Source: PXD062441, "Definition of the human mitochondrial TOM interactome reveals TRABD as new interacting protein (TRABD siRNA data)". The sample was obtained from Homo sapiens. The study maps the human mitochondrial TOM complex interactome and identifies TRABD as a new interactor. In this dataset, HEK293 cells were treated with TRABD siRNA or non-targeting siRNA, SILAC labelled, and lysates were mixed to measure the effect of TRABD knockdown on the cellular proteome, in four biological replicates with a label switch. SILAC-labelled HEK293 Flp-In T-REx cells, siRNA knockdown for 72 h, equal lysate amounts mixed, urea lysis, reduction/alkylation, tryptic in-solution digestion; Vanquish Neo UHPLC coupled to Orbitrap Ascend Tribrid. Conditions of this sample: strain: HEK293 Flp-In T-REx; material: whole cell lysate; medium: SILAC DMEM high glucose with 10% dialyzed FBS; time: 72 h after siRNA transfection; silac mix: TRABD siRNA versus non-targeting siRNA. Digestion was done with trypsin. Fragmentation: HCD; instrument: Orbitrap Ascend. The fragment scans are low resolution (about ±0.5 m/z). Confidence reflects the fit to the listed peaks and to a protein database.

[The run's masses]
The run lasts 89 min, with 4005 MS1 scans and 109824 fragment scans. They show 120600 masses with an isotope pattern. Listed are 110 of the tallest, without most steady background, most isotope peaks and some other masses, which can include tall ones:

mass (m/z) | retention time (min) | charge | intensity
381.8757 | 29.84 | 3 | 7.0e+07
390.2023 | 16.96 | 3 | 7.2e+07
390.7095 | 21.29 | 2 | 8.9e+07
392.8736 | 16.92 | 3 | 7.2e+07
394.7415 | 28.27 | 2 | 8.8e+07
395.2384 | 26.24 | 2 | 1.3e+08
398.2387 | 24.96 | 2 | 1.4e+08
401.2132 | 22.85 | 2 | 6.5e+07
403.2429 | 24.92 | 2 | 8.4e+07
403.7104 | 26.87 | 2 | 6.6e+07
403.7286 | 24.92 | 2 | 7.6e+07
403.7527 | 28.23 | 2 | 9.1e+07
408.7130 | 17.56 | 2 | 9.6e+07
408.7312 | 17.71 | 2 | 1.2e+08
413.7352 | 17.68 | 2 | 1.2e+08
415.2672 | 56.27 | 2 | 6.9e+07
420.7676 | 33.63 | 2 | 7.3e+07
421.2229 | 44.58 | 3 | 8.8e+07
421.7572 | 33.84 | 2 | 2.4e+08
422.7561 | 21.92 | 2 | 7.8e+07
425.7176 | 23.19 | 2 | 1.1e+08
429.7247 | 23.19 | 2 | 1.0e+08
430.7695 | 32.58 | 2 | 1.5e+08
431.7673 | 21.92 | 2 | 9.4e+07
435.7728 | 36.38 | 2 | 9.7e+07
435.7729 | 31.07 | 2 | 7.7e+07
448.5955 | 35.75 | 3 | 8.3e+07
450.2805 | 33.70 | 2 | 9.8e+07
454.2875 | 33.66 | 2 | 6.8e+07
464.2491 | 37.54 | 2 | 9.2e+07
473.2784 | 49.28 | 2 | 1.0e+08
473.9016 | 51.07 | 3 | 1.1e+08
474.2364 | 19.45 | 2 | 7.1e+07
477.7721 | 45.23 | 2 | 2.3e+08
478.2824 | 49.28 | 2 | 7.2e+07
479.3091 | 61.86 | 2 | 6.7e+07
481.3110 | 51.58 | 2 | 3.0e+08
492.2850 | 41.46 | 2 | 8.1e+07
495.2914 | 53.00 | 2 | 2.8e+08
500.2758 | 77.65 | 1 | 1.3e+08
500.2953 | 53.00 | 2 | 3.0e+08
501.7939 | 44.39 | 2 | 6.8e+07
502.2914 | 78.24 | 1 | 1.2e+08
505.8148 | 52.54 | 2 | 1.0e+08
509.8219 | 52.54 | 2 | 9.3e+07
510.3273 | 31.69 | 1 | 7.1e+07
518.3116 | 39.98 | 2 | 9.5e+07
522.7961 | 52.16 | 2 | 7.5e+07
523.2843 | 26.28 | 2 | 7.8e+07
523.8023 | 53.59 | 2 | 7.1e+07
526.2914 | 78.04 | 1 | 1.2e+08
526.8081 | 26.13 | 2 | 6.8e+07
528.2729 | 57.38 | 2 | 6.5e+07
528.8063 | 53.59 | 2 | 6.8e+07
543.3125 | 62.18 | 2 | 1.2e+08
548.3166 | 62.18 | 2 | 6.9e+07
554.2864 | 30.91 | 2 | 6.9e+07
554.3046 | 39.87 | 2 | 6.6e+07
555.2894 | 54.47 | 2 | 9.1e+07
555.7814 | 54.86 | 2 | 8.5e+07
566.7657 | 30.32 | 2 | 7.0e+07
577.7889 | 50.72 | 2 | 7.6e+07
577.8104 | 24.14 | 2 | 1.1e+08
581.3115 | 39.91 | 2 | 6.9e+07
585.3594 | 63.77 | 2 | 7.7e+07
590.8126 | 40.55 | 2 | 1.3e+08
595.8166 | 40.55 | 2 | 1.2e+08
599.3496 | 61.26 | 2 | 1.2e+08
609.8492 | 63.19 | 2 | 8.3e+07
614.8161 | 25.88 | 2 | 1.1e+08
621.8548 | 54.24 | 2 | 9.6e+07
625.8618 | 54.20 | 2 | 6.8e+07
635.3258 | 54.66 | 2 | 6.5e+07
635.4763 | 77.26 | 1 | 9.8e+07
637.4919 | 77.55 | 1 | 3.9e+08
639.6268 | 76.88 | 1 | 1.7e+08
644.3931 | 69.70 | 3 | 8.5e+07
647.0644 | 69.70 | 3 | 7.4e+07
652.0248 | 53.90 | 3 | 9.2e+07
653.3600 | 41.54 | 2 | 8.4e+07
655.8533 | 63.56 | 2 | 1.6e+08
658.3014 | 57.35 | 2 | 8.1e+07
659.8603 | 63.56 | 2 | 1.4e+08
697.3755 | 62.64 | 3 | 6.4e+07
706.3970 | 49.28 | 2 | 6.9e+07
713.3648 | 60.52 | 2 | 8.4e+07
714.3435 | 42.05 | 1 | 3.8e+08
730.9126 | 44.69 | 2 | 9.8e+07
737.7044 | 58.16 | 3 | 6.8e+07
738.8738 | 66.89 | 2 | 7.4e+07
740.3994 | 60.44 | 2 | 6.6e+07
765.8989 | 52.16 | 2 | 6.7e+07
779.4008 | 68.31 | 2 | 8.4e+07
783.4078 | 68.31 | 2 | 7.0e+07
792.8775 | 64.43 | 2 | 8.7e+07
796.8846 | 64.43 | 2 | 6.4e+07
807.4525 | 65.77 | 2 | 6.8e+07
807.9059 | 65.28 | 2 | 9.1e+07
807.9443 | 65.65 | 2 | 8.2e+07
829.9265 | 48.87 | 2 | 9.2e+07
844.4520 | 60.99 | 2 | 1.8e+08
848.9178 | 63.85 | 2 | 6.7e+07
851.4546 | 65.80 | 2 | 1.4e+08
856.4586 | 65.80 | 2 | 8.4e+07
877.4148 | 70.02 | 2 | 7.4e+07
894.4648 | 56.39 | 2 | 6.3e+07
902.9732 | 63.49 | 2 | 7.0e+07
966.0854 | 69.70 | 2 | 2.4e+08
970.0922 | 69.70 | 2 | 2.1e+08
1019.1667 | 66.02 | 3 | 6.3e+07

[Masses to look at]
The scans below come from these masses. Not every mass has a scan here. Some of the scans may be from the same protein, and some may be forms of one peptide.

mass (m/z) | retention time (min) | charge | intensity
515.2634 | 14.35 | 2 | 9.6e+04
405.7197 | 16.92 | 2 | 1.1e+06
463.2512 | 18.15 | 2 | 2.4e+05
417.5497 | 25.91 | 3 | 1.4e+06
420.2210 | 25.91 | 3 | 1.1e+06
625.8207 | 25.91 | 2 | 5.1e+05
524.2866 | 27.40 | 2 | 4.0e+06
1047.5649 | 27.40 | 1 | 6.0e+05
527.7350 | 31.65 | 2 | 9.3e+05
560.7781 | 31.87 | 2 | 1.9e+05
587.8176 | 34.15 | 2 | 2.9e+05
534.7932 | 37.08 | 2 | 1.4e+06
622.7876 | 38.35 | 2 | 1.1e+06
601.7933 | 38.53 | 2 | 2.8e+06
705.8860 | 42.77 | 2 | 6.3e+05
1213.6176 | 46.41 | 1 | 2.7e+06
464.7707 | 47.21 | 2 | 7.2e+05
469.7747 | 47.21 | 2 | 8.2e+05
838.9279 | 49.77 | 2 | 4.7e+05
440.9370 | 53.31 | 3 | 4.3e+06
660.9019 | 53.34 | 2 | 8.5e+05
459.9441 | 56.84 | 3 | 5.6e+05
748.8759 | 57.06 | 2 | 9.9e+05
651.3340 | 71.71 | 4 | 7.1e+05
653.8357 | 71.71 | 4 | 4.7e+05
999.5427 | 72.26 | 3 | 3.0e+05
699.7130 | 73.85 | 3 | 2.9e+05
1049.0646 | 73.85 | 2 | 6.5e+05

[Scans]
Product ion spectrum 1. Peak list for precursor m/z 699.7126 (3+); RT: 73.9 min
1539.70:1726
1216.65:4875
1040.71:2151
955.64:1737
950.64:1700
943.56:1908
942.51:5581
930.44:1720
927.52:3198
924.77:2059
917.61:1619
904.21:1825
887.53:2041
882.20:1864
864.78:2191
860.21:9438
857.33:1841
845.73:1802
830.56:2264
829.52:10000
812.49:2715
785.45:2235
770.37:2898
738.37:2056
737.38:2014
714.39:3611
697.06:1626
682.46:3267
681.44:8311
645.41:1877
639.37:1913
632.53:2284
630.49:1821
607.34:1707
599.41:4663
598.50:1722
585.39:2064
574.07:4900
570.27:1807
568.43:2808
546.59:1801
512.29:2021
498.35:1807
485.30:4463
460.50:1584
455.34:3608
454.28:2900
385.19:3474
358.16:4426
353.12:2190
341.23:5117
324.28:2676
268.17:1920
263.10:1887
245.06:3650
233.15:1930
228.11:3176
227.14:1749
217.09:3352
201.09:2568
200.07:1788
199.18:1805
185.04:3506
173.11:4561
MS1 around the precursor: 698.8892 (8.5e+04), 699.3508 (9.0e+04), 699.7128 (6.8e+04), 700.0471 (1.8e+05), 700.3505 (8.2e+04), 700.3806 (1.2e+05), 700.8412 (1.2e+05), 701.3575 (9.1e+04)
Ion assignments: {"173.11": "a2", "185.04": "y1", "201.09": "b2", "385.19": "y3", "498.35": "y4", "599.41": "y5", "714.39": "y6", "770.37": "y14(2+)", "812.49": "y7-17", "829.52": "y7", "830.56": "y7 isotope", "857.33": "b16(2+)", "942.51": "y8", "943.56": "y8 isotope", "1216.65": "y11", "1539.70": "y14"}
Sequence: TVPFLPLLGGC[Carbamidomethyl]IDDTILSR[Label:13C(6)15N(4)], secure, 99%
Source protein: Large ribosomal subunit protein uL10m (MRPL10, Q7Z7H8)

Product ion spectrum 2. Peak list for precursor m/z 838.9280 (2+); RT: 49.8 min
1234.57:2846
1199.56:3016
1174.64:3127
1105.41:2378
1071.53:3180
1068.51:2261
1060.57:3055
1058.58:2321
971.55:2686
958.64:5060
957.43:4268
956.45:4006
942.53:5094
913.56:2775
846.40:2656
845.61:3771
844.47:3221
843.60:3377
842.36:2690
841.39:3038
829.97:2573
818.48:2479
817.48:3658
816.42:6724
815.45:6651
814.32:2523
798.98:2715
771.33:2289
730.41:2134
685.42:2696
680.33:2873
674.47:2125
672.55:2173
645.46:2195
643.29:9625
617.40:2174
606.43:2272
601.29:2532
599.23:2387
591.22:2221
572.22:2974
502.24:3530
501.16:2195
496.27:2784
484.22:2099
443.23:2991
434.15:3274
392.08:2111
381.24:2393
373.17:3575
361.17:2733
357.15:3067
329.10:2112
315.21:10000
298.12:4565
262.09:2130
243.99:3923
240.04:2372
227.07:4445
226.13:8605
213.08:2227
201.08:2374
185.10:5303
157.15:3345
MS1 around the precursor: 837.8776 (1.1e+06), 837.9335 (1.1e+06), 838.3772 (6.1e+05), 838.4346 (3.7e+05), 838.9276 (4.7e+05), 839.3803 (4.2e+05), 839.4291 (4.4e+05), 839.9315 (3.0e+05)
Ion assignments: {"201.08": "y2-17", "315.21": "y3", "392.08": "b3", "443.23": "y4", "572.22": "y5", "599.23": "b5-18", "617.40": "b5", "643.29": "y11(2+)", "685.42": "y6", "730.41": "b12(2+)", "829.97": "parent-18(2+)", "913.56": "y8", "1060.57": "y9", "1105.41": "b9", "1234.57": "b10"}
Sequence: FEDPKFEVIEKPQA, secure, 99%
Source protein: ATP synthase peripheral stalk subunit F6, mitochondrial (ATP5PF, P18859)

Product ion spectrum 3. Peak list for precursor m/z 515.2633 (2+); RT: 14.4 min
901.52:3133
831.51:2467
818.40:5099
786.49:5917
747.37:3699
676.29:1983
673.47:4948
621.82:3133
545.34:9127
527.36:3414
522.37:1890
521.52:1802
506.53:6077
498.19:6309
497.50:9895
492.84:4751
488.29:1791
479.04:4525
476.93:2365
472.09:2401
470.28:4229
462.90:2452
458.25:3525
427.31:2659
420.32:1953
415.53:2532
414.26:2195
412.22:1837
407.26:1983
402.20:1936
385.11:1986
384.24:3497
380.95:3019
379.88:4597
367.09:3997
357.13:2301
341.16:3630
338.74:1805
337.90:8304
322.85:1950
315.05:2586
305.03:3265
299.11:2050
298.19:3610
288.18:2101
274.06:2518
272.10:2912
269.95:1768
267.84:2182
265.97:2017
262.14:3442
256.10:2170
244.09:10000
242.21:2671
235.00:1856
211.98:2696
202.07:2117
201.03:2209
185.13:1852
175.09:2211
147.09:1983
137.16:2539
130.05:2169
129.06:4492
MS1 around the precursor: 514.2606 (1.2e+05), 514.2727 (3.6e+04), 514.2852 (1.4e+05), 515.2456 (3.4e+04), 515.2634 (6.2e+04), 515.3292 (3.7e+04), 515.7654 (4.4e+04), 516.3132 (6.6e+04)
Ion assignments: {"129.06": "b1", "147.09": "y1", "244.09": "b2", "262.14": "y2", "357.13": "b3", "488.29": "y4", "506.53": "parent-18(2+)", "545.34": "y5", "673.47": "y6", "786.49": "y7", "901.52": "y8"}
Sequence: [Carbamidomethyl]-ADIKGPEDK, favoured, 80%; AD[Carbamidomethyl]IKGPEDK, outside chance, 10%
Source protein: ATP synthase F(1) complex subunit gamma, mitochondrial (ATP5F1C, P36542)

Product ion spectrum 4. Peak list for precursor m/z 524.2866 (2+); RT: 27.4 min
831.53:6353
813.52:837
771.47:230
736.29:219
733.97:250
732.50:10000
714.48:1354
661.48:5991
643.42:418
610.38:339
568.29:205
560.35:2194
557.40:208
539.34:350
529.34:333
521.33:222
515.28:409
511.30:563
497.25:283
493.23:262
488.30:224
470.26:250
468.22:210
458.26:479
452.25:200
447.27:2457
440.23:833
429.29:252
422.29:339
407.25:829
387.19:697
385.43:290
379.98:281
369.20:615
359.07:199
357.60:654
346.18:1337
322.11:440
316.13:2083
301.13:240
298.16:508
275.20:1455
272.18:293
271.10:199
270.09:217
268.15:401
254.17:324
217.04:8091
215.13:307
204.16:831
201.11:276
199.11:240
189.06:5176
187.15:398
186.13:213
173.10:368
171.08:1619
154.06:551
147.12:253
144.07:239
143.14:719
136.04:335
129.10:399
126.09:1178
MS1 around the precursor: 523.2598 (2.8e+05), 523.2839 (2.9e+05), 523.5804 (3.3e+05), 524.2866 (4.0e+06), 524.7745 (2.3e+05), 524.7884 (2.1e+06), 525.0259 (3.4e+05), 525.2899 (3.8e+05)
Ion assignments: {"129.10": "y1-18", "147.12": "y1", "186.13": "y2-18", "187.15": "y2-17", "189.06": "a2", "199.11": "b2-18", "204.16": "y2", "217.04": "b2", "275.20": "y3", "298.16": "b3-18", "316.13": "b3", "346.18": "y4", "369.20": "b4-18", "387.19": "b4", "407.25": "y9-18(2+)", "429.29": "y5-18", "447.27": "y5", "470.26": "b5-18", "488.30": "b5", "560.35": "y6", "643.42": "y7-18", "661.48": "y7", "714.48": "y8-18", "732.50": "y8", "813.52": "y9-18", "831.53": "y9"}
Sequence: SEVATLTAAGK, secure, 99%
Source protein: ATP synthase F(1) complex subunit gamma, mitochondrial (ATP5F1C, P36542)

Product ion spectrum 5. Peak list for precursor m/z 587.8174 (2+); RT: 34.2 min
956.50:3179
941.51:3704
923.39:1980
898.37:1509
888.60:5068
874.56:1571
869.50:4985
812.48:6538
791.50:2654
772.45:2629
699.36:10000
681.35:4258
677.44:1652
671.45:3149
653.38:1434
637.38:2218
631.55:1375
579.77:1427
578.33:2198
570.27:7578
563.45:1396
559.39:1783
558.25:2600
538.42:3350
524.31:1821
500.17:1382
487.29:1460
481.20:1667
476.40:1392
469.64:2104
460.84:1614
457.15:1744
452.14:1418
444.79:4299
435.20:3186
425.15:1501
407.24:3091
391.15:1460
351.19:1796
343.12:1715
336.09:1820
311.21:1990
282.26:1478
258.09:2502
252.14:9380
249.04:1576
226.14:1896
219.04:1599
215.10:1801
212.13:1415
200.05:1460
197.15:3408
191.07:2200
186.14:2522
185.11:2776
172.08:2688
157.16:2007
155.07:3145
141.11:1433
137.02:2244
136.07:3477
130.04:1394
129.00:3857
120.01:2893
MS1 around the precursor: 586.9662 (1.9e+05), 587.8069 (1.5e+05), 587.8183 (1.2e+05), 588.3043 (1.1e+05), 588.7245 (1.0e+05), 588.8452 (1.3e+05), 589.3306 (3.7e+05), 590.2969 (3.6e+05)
Ion assignments: {"155.07": "y1 or b2-17", "172.08": "b2", "252.14": "y2", "351.19": "y3", "444.79": "y8(2+)", "481.20": "b5-17", "578.33": "y5", "677.44": "y6", "791.50": "y7", "888.60": "y8", "923.39": "b9"}
Sequence: GNDPNVNIVPK[Label:13C(6)15N(2)], secure, 99%
Source protein: Protein PRRC2C (PRRC2C, Q9Y520)

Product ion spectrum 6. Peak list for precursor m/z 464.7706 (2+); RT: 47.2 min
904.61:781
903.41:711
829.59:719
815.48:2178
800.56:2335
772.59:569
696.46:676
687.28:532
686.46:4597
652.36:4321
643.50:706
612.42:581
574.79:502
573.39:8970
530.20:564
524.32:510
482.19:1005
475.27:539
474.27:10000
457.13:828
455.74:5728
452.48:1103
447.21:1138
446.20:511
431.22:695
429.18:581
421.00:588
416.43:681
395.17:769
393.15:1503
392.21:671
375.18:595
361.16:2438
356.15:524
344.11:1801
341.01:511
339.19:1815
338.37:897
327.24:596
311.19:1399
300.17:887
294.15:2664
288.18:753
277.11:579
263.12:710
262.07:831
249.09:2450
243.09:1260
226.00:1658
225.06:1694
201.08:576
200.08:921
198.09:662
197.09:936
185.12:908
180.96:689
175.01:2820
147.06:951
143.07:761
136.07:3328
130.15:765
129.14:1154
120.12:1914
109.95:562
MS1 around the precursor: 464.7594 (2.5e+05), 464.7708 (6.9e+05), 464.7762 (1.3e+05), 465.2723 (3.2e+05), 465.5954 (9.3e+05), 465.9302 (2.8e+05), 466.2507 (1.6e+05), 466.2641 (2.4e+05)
Ion assignments: {"175.01": "y1", "225.06": "b2-18", "243.09": "b2", "339.19": "b3-17", "344.11": "y2-17 or y5(2+)", "356.15": "b3", "361.16": "y2", "455.74": "parent-18(2+)", "474.27": "y3", "475.27": "y3 isotope", "573.39": "y4", "686.46": "y5", "687.28": "y5 isotope", "800.56": "y6"}
Sequence: QNIVLWR, secure, 99%
Source protein: Vacuole membrane protein 1 (VMP1, Q96GC9)

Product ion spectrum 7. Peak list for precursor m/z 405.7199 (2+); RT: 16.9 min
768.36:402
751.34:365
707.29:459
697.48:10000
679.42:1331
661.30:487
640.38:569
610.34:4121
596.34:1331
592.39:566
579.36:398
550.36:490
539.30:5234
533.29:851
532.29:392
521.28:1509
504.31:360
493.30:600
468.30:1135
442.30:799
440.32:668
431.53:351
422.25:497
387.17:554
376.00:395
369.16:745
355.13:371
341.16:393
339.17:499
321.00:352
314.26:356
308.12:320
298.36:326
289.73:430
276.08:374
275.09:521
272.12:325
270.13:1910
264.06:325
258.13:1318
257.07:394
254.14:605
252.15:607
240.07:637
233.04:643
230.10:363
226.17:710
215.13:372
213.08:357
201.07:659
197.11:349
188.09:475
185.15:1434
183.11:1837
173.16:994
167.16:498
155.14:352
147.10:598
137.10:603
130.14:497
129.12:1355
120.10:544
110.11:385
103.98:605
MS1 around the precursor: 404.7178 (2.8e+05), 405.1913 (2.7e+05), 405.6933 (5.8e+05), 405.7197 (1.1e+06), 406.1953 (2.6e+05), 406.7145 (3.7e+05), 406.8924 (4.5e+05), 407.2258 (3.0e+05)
Ion assignments: {"167.16": "y1-18", "173.16": "a2", "183.11": "b2-18", "185.15": "y1", "201.07": "b2", "254.14": "b3-18", "270.13": "y4(2+)", "272.12": "b3", "314.26": "y2", "369.16": "b4", "442.30": "y3", "521.28": "y4-18", "539.30": "y4", "592.39": "y5-18", "610.34": "y5", "679.42": "y6-18", "697.48": "y6"}
Sequence: ISAPQER[Label:13C(6)15N(4)], secure, 99%
Source protein: Alpha-centractin (ACTR1A, P61163) (or a close relative)

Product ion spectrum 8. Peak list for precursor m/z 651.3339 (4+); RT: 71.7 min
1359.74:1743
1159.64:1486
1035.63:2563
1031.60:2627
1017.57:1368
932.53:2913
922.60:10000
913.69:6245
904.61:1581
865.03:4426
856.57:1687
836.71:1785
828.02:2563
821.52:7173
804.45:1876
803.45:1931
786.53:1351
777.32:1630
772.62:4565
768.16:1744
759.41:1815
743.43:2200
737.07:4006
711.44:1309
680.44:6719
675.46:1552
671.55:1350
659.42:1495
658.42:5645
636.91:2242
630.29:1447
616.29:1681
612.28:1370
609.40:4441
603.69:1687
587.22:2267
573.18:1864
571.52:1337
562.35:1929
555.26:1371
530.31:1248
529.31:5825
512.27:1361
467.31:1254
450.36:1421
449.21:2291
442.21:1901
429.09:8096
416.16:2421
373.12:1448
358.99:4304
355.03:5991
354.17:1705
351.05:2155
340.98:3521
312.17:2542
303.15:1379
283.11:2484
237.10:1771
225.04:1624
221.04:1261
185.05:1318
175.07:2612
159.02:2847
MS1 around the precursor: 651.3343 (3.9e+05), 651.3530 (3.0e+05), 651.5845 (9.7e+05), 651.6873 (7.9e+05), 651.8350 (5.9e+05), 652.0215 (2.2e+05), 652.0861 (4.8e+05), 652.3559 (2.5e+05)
Ion assignments: {"159.02": "W immonium", "175.07": "y1", "312.17": "y2", "373.12": "b3-18", "449.21": "y3", "562.35": "y4", "573.18": "b5-18", "609.40": "y16(3+)", "636.91": "y10(2+)", "658.42": "y5-17", "659.42": "y5-17 isotope", "671.55": "y11-18(2+) or y17(3+)", "675.46": "y5", "680.44": "y11(2+)", "737.07": "y12(2+)", "772.62": "y13(2+)", "777.32": "b6", "786.53": "b14(2+) or y6-17", "803.45": "y6", "836.71": "y14(2+)", "865.03": "y15(2+)", "904.61": "y16-18(2+)", "913.69": "y16(2+)", "932.53": "y7", "1031.60": "y8", "1159.64": "y9", "1359.74": "y11"}
Sequence: ETC[Carbamidomethyl]SLWPGQALSLQVEQLLHHR, secure, 99%
Source protein: Spermidine synthase (SRM, P19623)

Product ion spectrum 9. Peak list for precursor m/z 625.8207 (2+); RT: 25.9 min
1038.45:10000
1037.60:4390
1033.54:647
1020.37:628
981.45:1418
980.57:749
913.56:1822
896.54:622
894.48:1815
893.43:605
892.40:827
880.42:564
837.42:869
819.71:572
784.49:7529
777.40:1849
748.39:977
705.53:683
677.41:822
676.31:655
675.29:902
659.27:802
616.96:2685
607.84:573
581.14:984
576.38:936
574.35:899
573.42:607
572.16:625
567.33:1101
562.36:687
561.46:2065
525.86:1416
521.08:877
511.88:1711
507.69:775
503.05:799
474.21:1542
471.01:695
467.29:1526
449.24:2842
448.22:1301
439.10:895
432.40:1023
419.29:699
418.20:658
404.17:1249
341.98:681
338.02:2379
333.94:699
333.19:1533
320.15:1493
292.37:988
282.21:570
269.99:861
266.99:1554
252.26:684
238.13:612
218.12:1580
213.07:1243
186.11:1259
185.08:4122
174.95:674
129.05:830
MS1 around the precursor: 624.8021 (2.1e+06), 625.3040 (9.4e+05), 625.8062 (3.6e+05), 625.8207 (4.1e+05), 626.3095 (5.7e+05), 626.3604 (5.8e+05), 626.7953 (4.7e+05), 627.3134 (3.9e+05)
Ion assignments: {"129.05": "y1-18", "218.12": "y2", "320.15": "b3-18", "333.19": "y3", "338.02": "b3", "404.17": "y4", "449.24": "b4-18", "467.29": "b4", "525.86": "y10(2+)", "561.46": "y11(2+)", "574.35": "y6", "616.96": "parent-18(2+)", "659.27": "b6-18", "677.41": "b6", "748.39": "b7", "784.49": "y8", "896.54": "y9-17", "913.56": "y9"}
Sequence: EAHEPLAVADAK, secure, 99%
Source protein: Nucleolar protein 58 (NOP58, Q9Y2X3)

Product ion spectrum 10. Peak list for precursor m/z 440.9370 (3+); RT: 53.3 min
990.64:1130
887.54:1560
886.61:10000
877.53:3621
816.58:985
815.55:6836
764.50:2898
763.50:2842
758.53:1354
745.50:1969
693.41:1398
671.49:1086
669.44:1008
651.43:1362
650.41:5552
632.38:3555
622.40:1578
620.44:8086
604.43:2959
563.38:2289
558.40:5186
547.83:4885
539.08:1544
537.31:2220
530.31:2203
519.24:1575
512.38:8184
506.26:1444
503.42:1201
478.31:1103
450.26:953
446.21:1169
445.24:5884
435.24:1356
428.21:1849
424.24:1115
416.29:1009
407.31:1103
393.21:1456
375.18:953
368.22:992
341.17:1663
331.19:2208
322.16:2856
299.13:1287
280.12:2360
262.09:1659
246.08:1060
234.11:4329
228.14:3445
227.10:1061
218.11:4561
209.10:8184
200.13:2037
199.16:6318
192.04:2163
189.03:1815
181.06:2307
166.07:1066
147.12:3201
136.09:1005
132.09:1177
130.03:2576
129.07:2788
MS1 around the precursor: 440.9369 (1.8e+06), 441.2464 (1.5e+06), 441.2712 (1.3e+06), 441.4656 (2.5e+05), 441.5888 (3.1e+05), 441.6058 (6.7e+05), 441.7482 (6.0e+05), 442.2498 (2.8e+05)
Ion assignments: {"147.12": "y1", "199.16": "a2", "218.11": "y2", "331.19": "y3", "407.31": "a4", "445.24": "y4", "446.21": "y4 isotope", "478.31": "a5", "506.26": "b5", "512.38": "y10(2+)", "547.83": "y11(2+)", "558.40": "y5", "563.38": "b6", "604.43": "y12(2+)", "632.38": "b7-18", "650.41": "b7", "651.43": "b7 isotope", "671.49": "y6", "745.50": "b8-18", "758.53": "y7", "763.50": "b8", "815.55": "y8", "816.58": "y8 isotope", "886.61": "y9", "887.54": "y9 isotope", "990.64": "b10"}
Sequence: LIAHAGSLLNLAK, secure, 99%
Source protein: Nucleolar protein 58 (NOP58, Q9Y2X3)

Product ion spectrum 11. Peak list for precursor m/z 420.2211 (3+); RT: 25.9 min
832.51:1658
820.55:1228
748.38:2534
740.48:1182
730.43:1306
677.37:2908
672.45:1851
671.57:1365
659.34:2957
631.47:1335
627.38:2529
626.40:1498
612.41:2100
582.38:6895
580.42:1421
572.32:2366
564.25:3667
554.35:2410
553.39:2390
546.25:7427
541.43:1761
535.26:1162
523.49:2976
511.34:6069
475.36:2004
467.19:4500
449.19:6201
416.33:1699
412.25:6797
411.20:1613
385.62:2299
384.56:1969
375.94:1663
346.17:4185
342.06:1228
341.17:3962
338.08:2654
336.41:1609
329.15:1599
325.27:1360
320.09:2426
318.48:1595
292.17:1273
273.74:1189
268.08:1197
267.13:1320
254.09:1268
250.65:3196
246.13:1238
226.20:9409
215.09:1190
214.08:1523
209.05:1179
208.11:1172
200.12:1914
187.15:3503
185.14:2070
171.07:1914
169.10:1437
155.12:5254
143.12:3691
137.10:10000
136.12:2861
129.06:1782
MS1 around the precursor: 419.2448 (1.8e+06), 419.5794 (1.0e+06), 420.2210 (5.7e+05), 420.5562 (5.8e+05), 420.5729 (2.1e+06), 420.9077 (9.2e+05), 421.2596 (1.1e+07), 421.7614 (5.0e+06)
Against scan 9, this peptide measures about 8.01 Da heavier. Recurring here: scan 9's b3, b4, b6 and b7. Moved by the same mass: that scan's y2 to 226.20, y3 to 341.17, y4 to 412.25, y6 to 582.38.
Ion assignments: {"137.10": "y1-18", "155.12": "y1", "226.20": "y2", "292.17": "y6(2+)", "338.08": "b3", "341.17": "y3", "412.25": "y4", "449.19": "b4-18", "467.19": "b4", "511.34": "y5", "546.25": "b5-18", "564.25": "b5", "582.38": "y6", "659.34": "b6-18", "677.37": "b6", "748.38": "b7"}
Sequence: EAHEPLAVADAK[Label:13C(6)15N(2)], secure, 99%
Source protein: Nucleolar protein 58 (NOP58, Q9Y2X3)

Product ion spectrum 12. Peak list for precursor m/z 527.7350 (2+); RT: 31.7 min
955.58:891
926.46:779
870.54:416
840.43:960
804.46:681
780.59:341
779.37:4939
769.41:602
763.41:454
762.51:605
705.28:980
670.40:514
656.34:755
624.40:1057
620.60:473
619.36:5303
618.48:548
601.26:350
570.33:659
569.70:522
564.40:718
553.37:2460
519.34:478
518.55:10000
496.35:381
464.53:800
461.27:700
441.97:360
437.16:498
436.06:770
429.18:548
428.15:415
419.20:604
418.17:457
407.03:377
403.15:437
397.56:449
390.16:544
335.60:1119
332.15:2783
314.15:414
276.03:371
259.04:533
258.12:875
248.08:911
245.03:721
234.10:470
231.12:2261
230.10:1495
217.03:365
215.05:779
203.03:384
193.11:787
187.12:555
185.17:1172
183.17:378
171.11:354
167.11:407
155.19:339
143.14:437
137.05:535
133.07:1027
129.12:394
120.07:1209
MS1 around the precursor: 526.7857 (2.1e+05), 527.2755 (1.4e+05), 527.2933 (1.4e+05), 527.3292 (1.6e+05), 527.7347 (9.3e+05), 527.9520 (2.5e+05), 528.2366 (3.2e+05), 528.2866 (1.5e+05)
Ion assignments: {"120.07": "F immonium", "167.11": "y1-18", "185.17": "y1", "248.08": "a2", "258.12": "b2-18", "332.15": "y2", "418.17": "b3-18", "419.20": "b3-17", "461.27": "y3", "518.55": "parent-18(2+)", "601.26": "y5-18", "619.36": "y5", "705.28": "b6-18", "779.37": "y6", "926.46": "y7"}
Sequence: QFC[Carbamidomethyl]TGEFR[Label:13C(6)15N(4)], secure, 99%
Source protein: Peptidyl-prolyl cis-trans isomerase H (PPIH, O43447)

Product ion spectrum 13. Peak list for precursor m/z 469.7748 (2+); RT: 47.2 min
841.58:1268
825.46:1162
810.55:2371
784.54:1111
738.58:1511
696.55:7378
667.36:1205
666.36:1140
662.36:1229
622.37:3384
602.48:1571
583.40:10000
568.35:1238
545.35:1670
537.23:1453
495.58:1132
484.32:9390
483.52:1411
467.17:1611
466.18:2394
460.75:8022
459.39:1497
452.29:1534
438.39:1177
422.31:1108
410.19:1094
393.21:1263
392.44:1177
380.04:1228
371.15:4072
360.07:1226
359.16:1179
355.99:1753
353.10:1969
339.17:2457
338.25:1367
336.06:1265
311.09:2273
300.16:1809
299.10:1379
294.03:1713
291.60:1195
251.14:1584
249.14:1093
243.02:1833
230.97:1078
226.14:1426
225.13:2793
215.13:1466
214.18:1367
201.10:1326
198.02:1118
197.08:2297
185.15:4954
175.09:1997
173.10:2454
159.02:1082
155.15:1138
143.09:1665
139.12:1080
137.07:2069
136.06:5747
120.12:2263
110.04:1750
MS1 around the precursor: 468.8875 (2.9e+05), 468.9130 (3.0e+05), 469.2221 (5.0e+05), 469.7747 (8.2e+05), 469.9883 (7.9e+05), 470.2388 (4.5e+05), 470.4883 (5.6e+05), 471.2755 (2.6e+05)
Against scan 6, the neutral mass is about 10.01 Da heavier. Shared peaks include scan 6's b2. Moved by the same mass: scan 6's y1 to 185.15, y2 to 371.15, y3 to 484.32, y4 to 583.40, y5 to 696.55.
Ion assignments: {"159.02": "W immonium", "185.15": "y1", "215.13": "a2", "225.13": "b2-18", "243.02": "b2", "338.25": "b3-18", "339.17": "b3-17", "371.15": "y2", "460.75": "parent-18(2+)", "484.32": "y3", "568.35": "b5", "583.40": "y4", "696.55": "y5", "810.55": "y6"}
Sequence: QNIVLWR[Label:13C(6)15N(4)], secure, 99%
Source protein: Vacuole membrane protein 1 (VMP1, Q96GC9)

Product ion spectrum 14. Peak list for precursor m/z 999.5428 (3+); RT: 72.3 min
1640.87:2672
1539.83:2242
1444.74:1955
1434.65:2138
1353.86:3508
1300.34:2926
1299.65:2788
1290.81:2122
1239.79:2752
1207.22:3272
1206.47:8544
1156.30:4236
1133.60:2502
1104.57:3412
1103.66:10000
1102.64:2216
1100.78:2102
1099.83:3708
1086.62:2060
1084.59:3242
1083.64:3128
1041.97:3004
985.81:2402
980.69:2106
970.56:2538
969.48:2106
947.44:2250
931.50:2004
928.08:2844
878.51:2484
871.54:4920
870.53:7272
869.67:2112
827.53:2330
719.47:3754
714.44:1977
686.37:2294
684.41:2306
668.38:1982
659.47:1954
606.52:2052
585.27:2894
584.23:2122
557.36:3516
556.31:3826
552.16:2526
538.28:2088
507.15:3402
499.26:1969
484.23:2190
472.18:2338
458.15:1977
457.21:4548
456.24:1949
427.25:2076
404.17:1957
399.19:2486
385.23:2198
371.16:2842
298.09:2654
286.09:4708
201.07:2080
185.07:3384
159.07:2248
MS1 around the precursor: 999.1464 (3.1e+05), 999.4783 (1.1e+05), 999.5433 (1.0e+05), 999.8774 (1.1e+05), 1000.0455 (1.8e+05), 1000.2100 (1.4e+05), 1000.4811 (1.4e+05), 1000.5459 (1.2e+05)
Ion assignments: {"159.07": "W immonium", "185.07": "y1", "286.09": "b3", "399.19": "b4", "585.27": "b5", "668.38": "b6-18 or y13-18(2+)", "686.37": "b6", "719.47": "y7", "870.53": "b15-18(2+)", "928.08": "y17(2+)", "947.44": "b16(2+)", "985.81": "y18(2+)", "1041.97": "y19(2+)", "1086.62": "y11-17", "1099.83": "y20(2+)", "1103.66": "y11", "1104.57": "y11 isotope", "1156.30": "y21(2+)", "1206.47": "y22(2+)", "1239.79": "y12", "1290.81": "y23-18(2+)", "1299.65": "y23(2+)", "1353.86": "y13", "1539.83": "y14", "1640.87": "y15"}
Sequence: LGDLWTLDIDTLTWNK[Label:13C(6)15N(2)]PSLSGVAPLPR[Label:13C(6)15N(4)], secure, 99%
Source protein: Host cell factor 1 (HCFC1, P51610)

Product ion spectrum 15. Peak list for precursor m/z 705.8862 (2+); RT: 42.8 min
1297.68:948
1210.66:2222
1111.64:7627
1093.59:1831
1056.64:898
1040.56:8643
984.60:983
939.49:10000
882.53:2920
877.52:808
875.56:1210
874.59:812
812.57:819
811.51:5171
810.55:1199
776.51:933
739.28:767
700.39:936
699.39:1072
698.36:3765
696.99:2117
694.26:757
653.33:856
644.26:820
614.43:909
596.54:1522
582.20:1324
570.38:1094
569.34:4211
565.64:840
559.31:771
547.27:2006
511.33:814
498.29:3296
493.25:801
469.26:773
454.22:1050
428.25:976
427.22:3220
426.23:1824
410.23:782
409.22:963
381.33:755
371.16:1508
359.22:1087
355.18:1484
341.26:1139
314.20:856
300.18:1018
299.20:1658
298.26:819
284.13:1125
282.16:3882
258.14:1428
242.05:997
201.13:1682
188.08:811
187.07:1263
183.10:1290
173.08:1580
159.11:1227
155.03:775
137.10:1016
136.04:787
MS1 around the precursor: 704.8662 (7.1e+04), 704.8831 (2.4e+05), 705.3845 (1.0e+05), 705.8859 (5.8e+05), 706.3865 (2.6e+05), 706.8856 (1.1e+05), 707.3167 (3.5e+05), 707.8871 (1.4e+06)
Ion assignments: {"137.10": "y1-18", "155.03": "y1", "173.08": "a2", "183.10": "b2-18", "201.13": "b2", "242.05": "y2", "282.16": "b3-18", "299.20": "y3", "300.18": "b3", "371.16": "b4", "409.22": "y4-18", "427.22": "y4", "428.25": "y4 isotope", "454.22": "b5-18", "498.29": "y5", "511.33": "b6-18", "569.34": "y6", "570.38": "y6 isotope", "696.99": "parent-18(2+)", "698.36": "y7", "699.39": "y7 isotope", "811.51": "y8", "812.57": "y8 isotope", "882.53": "y9", "939.49": "y10", "984.60": "b11", "1040.56": "y11", "1093.59": "y12-18", "1111.64": "y12", "1210.66": "y13", "1297.68": "y14"}
Sequence: ISVATGALEAAQGSK[Label:13C(6)15N(2)], secure, 99%
Source protein: Host cell factor 1 (HCFC1, P51610)

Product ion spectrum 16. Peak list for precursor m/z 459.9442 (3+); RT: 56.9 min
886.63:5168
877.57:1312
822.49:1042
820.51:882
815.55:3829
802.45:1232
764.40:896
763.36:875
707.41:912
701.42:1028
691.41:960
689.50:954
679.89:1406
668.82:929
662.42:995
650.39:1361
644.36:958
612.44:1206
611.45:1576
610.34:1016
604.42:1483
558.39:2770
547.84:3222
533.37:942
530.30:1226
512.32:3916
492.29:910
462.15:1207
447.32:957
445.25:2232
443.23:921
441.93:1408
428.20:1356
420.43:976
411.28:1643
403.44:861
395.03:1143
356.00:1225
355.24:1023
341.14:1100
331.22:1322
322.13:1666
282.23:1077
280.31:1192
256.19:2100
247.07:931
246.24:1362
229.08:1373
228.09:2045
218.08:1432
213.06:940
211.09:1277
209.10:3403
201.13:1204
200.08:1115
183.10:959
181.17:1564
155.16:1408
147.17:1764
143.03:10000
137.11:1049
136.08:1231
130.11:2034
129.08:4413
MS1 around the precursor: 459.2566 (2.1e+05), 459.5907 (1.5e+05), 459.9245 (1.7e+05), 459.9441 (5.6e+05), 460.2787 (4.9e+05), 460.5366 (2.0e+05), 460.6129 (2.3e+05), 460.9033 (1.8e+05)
Compared with scan 10, the neutral mass is about 57.02 Da heavier. Recurring here: that scan's y3, y4, y5, y8, y9, y10(2+), y11(2+) and y12(2+). Moved by the same mass: scan 10's b7 to 707.41, b8 to 820.51.
Ion assignments: {"129.08": "y1-18", "147.17": "y1", "201.13": "y2-17", "218.08": "y2", "256.19": "a2", "282.23": "b5(2+)", "331.22": "y3", "355.24": "b3", "445.25": "y4", "492.29": "b4", "512.32": "y10(2+)", "547.84": "y11(2+)", "558.39": "y5", "604.42": "y12(2+)", "707.41": "b7", "802.45": "b8-18", "815.55": "y8", "820.51": "b8", "886.63": "y9"}
Sequence: [Carbamidomethyl]-LIAHAGSLLNLAK, probable, 90%
Source protein: Nucleolar protein 58 (NOP58, Q9Y2X3)

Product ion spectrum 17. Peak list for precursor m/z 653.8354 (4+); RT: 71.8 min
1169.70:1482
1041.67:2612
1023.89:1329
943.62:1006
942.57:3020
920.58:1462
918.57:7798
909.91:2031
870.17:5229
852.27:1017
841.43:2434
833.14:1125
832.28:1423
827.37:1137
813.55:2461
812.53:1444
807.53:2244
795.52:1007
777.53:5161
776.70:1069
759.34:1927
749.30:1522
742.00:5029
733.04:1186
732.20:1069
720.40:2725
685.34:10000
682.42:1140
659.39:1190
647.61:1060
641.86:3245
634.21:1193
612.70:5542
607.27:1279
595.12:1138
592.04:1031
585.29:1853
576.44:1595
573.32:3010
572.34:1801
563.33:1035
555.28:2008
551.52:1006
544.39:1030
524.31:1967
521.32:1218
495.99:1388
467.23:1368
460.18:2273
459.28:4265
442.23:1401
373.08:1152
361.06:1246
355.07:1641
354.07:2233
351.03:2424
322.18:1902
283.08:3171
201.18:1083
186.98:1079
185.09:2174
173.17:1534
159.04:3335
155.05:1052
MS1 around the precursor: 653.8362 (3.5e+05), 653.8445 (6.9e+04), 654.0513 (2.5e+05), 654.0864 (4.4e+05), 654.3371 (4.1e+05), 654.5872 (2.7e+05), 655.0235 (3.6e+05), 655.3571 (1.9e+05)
Compared with scan 8, this peptide measures about 10.01 Da heavier. Moved by the same mass: that scan's y1 to 185.09, y2 to 322.18, y3 to 459.28, y4 to 572.34, y6 to 813.55.
Ion assignments: {"159.04": "W immonium", "185.09": "y1", "322.18": "y2", "442.23": "y3-17", "459.28": "y3", "563.33": "a5", "572.34": "y4", "573.32": "b5-18", "612.70": "y16(3+)", "641.86": "y10(2+)", "685.34": "y11(2+) or y5", "742.00": "y12(2+)", "759.34": "b6-18", "777.53": "y13(2+) or b14-18(2+)", "795.52": "y6-18", "813.55": "y6", "841.43": "y14(2+)", "870.17": "y15(2+)", "918.57": "y16(2+)", "942.57": "y7", "943.62": "y7 isotope", "1041.67": "y8", "1169.70": "y9"}
Sequence: ETC[Carbamidomethyl]SLWPGQALSLQVEQLLHHR[Label:13C(6)15N(4)], secure, 99%
Source protein: Spermidine synthase (SRM, P19623)

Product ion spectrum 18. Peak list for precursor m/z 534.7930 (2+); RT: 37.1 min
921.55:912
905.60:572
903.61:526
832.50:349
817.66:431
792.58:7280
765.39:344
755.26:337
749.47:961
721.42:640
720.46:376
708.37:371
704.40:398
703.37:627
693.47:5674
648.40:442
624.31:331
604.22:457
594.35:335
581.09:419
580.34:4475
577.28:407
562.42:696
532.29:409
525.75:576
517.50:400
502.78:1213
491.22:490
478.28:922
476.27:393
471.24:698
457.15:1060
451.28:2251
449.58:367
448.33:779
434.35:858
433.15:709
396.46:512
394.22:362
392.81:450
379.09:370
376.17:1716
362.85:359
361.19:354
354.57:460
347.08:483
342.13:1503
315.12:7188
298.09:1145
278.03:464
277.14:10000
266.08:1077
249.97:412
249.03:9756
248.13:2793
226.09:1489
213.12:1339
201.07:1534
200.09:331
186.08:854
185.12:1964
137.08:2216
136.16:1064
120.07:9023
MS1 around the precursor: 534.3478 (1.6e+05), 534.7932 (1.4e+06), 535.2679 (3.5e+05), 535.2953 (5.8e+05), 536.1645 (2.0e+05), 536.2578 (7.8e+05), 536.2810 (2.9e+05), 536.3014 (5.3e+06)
Ion assignments: {"200.09": "y2-18", "201.07": "y2-17", "226.09": "y4(2+)", "249.03": "a2", "277.14": "b2", "298.09": "y3-17", "315.12": "y3", "376.17": "b3", "434.35": "y4-17", "451.28": "y4", "471.24": "b4-18", "562.42": "y5-18", "580.34": "y5", "693.47": "y6", "792.58": "y7", "903.61": "y8-18", "921.55": "y8"}
Sequence: FEVIEK[Label:13C(6)15N(2)]PQA, secure, 99%
Source protein: ATP synthase peripheral stalk subunit F6, mitochondrial (ATP5PF, P18859)

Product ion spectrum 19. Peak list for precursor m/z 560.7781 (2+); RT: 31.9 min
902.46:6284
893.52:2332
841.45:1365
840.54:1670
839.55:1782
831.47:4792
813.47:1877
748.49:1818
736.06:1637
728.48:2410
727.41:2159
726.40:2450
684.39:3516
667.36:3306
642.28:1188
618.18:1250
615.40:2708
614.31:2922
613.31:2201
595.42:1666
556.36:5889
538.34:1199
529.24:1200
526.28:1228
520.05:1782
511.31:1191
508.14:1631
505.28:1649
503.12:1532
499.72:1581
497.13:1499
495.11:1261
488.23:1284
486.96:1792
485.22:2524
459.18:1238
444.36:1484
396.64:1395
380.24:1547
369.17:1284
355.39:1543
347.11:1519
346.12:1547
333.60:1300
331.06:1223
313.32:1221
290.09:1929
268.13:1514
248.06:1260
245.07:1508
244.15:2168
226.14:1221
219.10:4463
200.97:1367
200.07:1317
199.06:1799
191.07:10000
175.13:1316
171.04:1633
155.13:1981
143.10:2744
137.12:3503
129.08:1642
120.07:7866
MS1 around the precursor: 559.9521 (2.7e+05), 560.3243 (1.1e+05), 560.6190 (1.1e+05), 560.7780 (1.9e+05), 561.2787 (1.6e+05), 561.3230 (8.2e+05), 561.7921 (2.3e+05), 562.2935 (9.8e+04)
Ion assignments: {"120.07": "F immonium", "137.12": "y1-18", "155.13": "y1", "191.07": "a2", "219.10": "b2", "290.09": "b3", "380.24": "y3-18", "485.22": "y4", "556.36": "y5", "667.36": "y6-17", "684.39": "y6", "831.47": "y7", "902.46": "y8"}
Sequence: AFAFQASQDK[Label:13C(6)15N(2)], secure, 99%
Source protein: E3 ubiquitin-protein ligase makorin-2 (MKRN2, Q9H000)

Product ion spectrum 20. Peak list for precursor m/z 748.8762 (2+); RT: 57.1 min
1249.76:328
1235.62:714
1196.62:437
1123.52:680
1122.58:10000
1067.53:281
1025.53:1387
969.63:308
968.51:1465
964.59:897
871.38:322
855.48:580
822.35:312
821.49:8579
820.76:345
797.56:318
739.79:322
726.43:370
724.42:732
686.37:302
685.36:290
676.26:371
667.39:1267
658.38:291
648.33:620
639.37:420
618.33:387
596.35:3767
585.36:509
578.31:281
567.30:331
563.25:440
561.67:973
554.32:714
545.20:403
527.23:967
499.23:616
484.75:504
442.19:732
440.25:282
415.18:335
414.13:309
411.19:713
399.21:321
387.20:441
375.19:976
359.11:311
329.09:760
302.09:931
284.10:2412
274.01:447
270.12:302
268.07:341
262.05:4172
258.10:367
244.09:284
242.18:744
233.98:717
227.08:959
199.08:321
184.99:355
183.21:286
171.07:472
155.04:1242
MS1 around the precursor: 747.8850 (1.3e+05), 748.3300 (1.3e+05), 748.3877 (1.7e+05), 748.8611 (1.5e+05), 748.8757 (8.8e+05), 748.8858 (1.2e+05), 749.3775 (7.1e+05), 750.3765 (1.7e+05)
Ion assignments: {"155.04": "y1", "244.09": "b2-18", "262.05": "b2", "268.07": "y2", "375.19": "b3", "411.19": "y8(2+)", "484.75": "y9(2+)", "499.23": "y4", "561.67": "y11(2+)", "578.31": "y5-18", "596.35": "y5", "618.33": "y12(2+)", "648.33": "a6", "658.38": "b6-18", "667.39": "y6", "676.26": "b6", "724.42": "y7", "821.49": "y8", "822.35": "y8 isotope", "968.51": "y9", "969.63": "y9 isotope", "1025.53": "y10", "1122.58": "y11", "1123.52": "y11 isotope", "1235.62": "y12"}
Sequence: TC[Carbamidomethyl]LPGFPGAPC[Carbamidomethyl]AIK[Label:13C(6)15N(2)], secure, 99%
Source protein: Host cell factor 1 (HCFC1, P51610)

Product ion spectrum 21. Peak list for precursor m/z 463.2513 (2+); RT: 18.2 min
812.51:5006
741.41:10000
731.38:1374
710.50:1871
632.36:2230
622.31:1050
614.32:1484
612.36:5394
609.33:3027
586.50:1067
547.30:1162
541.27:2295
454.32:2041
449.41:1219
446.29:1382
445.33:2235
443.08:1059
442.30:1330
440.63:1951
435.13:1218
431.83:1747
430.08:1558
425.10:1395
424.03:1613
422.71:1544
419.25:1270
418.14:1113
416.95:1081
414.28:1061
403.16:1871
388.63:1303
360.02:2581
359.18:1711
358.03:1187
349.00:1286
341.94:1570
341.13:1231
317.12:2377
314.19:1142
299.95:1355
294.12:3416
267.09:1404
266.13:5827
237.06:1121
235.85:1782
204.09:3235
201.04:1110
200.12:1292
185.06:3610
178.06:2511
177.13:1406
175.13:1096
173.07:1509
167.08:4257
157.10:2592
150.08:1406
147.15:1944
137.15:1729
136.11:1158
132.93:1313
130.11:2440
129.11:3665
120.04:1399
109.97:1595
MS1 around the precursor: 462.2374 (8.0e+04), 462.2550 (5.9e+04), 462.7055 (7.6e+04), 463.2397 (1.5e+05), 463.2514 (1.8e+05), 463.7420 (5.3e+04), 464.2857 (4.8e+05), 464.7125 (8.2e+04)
Ion assignments: {"157.10": "a2", "167.08": "y1-18 or b2-18", "185.06": "y1 or b2", "314.19": "y2 or b3", "442.30": "y3", "454.32": "parent-18(2+)", "541.27": "y4", "612.36": "y5", "741.41": "y6", "812.51": "y7"}
Sequence: LAEAVQER[Label:13C(6)15N(4)], secure, 99%
Source protein: eEF1A lysine and N-terminal methyltransferase (METTL13, Q8N6R0)

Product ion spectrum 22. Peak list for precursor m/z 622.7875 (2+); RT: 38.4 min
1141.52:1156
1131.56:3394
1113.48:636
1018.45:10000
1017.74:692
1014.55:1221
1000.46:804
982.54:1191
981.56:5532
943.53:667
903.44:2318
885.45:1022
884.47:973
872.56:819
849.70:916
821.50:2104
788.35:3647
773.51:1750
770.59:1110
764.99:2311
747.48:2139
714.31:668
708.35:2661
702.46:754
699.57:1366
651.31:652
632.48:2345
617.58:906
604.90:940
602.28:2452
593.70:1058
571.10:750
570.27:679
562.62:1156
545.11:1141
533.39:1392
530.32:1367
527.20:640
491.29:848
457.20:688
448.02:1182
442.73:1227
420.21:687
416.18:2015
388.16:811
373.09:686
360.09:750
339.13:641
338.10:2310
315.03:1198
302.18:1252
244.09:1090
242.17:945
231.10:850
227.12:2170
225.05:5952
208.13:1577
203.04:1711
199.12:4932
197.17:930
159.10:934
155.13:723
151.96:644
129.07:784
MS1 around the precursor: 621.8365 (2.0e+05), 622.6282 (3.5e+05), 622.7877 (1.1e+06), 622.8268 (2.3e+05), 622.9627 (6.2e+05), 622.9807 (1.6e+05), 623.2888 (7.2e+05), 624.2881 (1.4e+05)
Ion assignments: {"155.13": "y1", "159.10": "W immonium", "199.12": "a2", "227.12": "b2", "315.03": "y2", "416.18": "y3", "457.20": "b4", "527.20": "y4-18", "545.11": "y4", "602.28": "y5", "788.35": "y6", "903.44": "y7", "1018.45": "y8", "1113.48": "y9-18", "1131.56": "y9"}
Sequence: ILDDWGETC[Carbamidomethyl]K[Label:13C(6)15N(2)], secure, 99%
Source protein: Mesencephalic astrocyte-derived neurotrophic factor (MANF, P55145)

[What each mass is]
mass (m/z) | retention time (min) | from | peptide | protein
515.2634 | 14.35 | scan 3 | [Carbamidomethyl]-ADIKGPEDK (site uncertain) | ATP5F1C
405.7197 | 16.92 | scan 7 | ISAPQER[Label:13C(6)15N(4)] | ACTR1A (or a close relative)
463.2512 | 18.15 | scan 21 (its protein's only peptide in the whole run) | LAEAVQER[Label:13C(6)15N(4)] | METTL13 (rests on one peptide)
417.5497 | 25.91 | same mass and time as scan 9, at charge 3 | EAHEPLAVADAK | NOP58
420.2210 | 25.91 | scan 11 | EAHEPLAVADAK[Label:13C(6)15N(2)] | NOP58
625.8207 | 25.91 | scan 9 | EAHEPLAVADAK | NOP58
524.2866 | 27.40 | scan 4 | SEVATLTAAGK | ATP5F1C
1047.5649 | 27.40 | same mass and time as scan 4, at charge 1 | SEVATLTAAGK | ATP5F1C
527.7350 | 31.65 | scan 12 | QFC[Carbamidomethyl]TGEFR[Label:13C(6)15N(4)] | PPIH
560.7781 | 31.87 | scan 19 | AFAFQASQDK[Label:13C(6)15N(2)] | MKRN2
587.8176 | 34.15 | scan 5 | GNDPNVNIVPK[Label:13C(6)15N(2)] | PRRC2C
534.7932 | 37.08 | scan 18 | FEVIEK[Label:13C(6)15N(2)]PQA | ATP5PF
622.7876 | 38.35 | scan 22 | ILDDWGETC[Carbamidomethyl]K[Label:13C(6)15N(2)] | MANF
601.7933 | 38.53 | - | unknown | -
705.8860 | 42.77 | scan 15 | ISVATGALEAAQGSK[Label:13C(6)15N(2)] | HCFC1
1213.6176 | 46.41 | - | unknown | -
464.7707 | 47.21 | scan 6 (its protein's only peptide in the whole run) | QNIVLWR | VMP1 (rests on one peptide)
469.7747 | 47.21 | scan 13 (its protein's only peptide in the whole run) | QNIVLWR[Label:13C(6)15N(4)] | VMP1 (rests on one peptide)
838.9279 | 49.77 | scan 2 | FEDPKFEVIEKPQA | ATP5PF
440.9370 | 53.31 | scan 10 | LIAHAGSLLNLAK | NOP58
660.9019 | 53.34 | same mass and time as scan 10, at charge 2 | LIAHAGSLLNLAK | NOP58
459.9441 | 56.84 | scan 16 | [Carbamidomethyl]-LIAHAGSLLNLAK | NOP58
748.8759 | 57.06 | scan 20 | TC[Carbamidomethyl]LPGFPGAPC[Carbamidomethyl]AIK[Label:13C(6)15N(2)] | HCFC1
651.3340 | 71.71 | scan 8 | ETC[Carbamidomethyl]SLWPGQALSLQVEQLLHHR | SRM
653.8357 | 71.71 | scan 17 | ETC[Carbamidomethyl]SLWPGQALSLQVEQLLHHR[Label:13C(6)15N(4)] | SRM
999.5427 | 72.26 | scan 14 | LGDLWTLDIDTLTWNK[Label:13C(6)15N(2)]PSLSGVAPLPR[Label:13C(6)15N(4)] | HCFC1
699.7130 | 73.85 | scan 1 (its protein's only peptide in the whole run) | TVPFLPLLGGC[Carbamidomethyl]IDDTILSR[Label:13C(6)15N(4)] | MRPL10 (rests on one peptide)
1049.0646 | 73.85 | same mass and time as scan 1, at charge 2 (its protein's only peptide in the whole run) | TVPFLPLLGGC[Carbamidomethyl]IDDTILSR[Label:13C(6)15N(4)] | MRPL10 (rests on one peptide)

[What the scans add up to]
- Scans 2 and 18: 2 peptides of ATP synthase peripheral stalk subunit F6, mitochondrial (ATP5PF, P18859). These scans cover residues 95-108 of its 108 residues.
- Scans 3 and 4: 2 peptides of ATP synthase F(1) complex subunit gamma, mitochondrial (ATP5F1C, P36542). These scans cover residues 80-88 and 116-126 of its 298 residues.
- Scans 9, 10, 11 and 16: 2 peptides of Nucleolar protein 58 (NOP58, Q9Y2X3). These scans cover residues 82-93 and 298-310 of its 529 residues.
- Scans 14, 15 and 20: 3 peptides of Host cell factor 1 (HCFC1, P51610). These scans cover residues 229-255, 1149-1163 and 1885-1898 of its 2035 residues.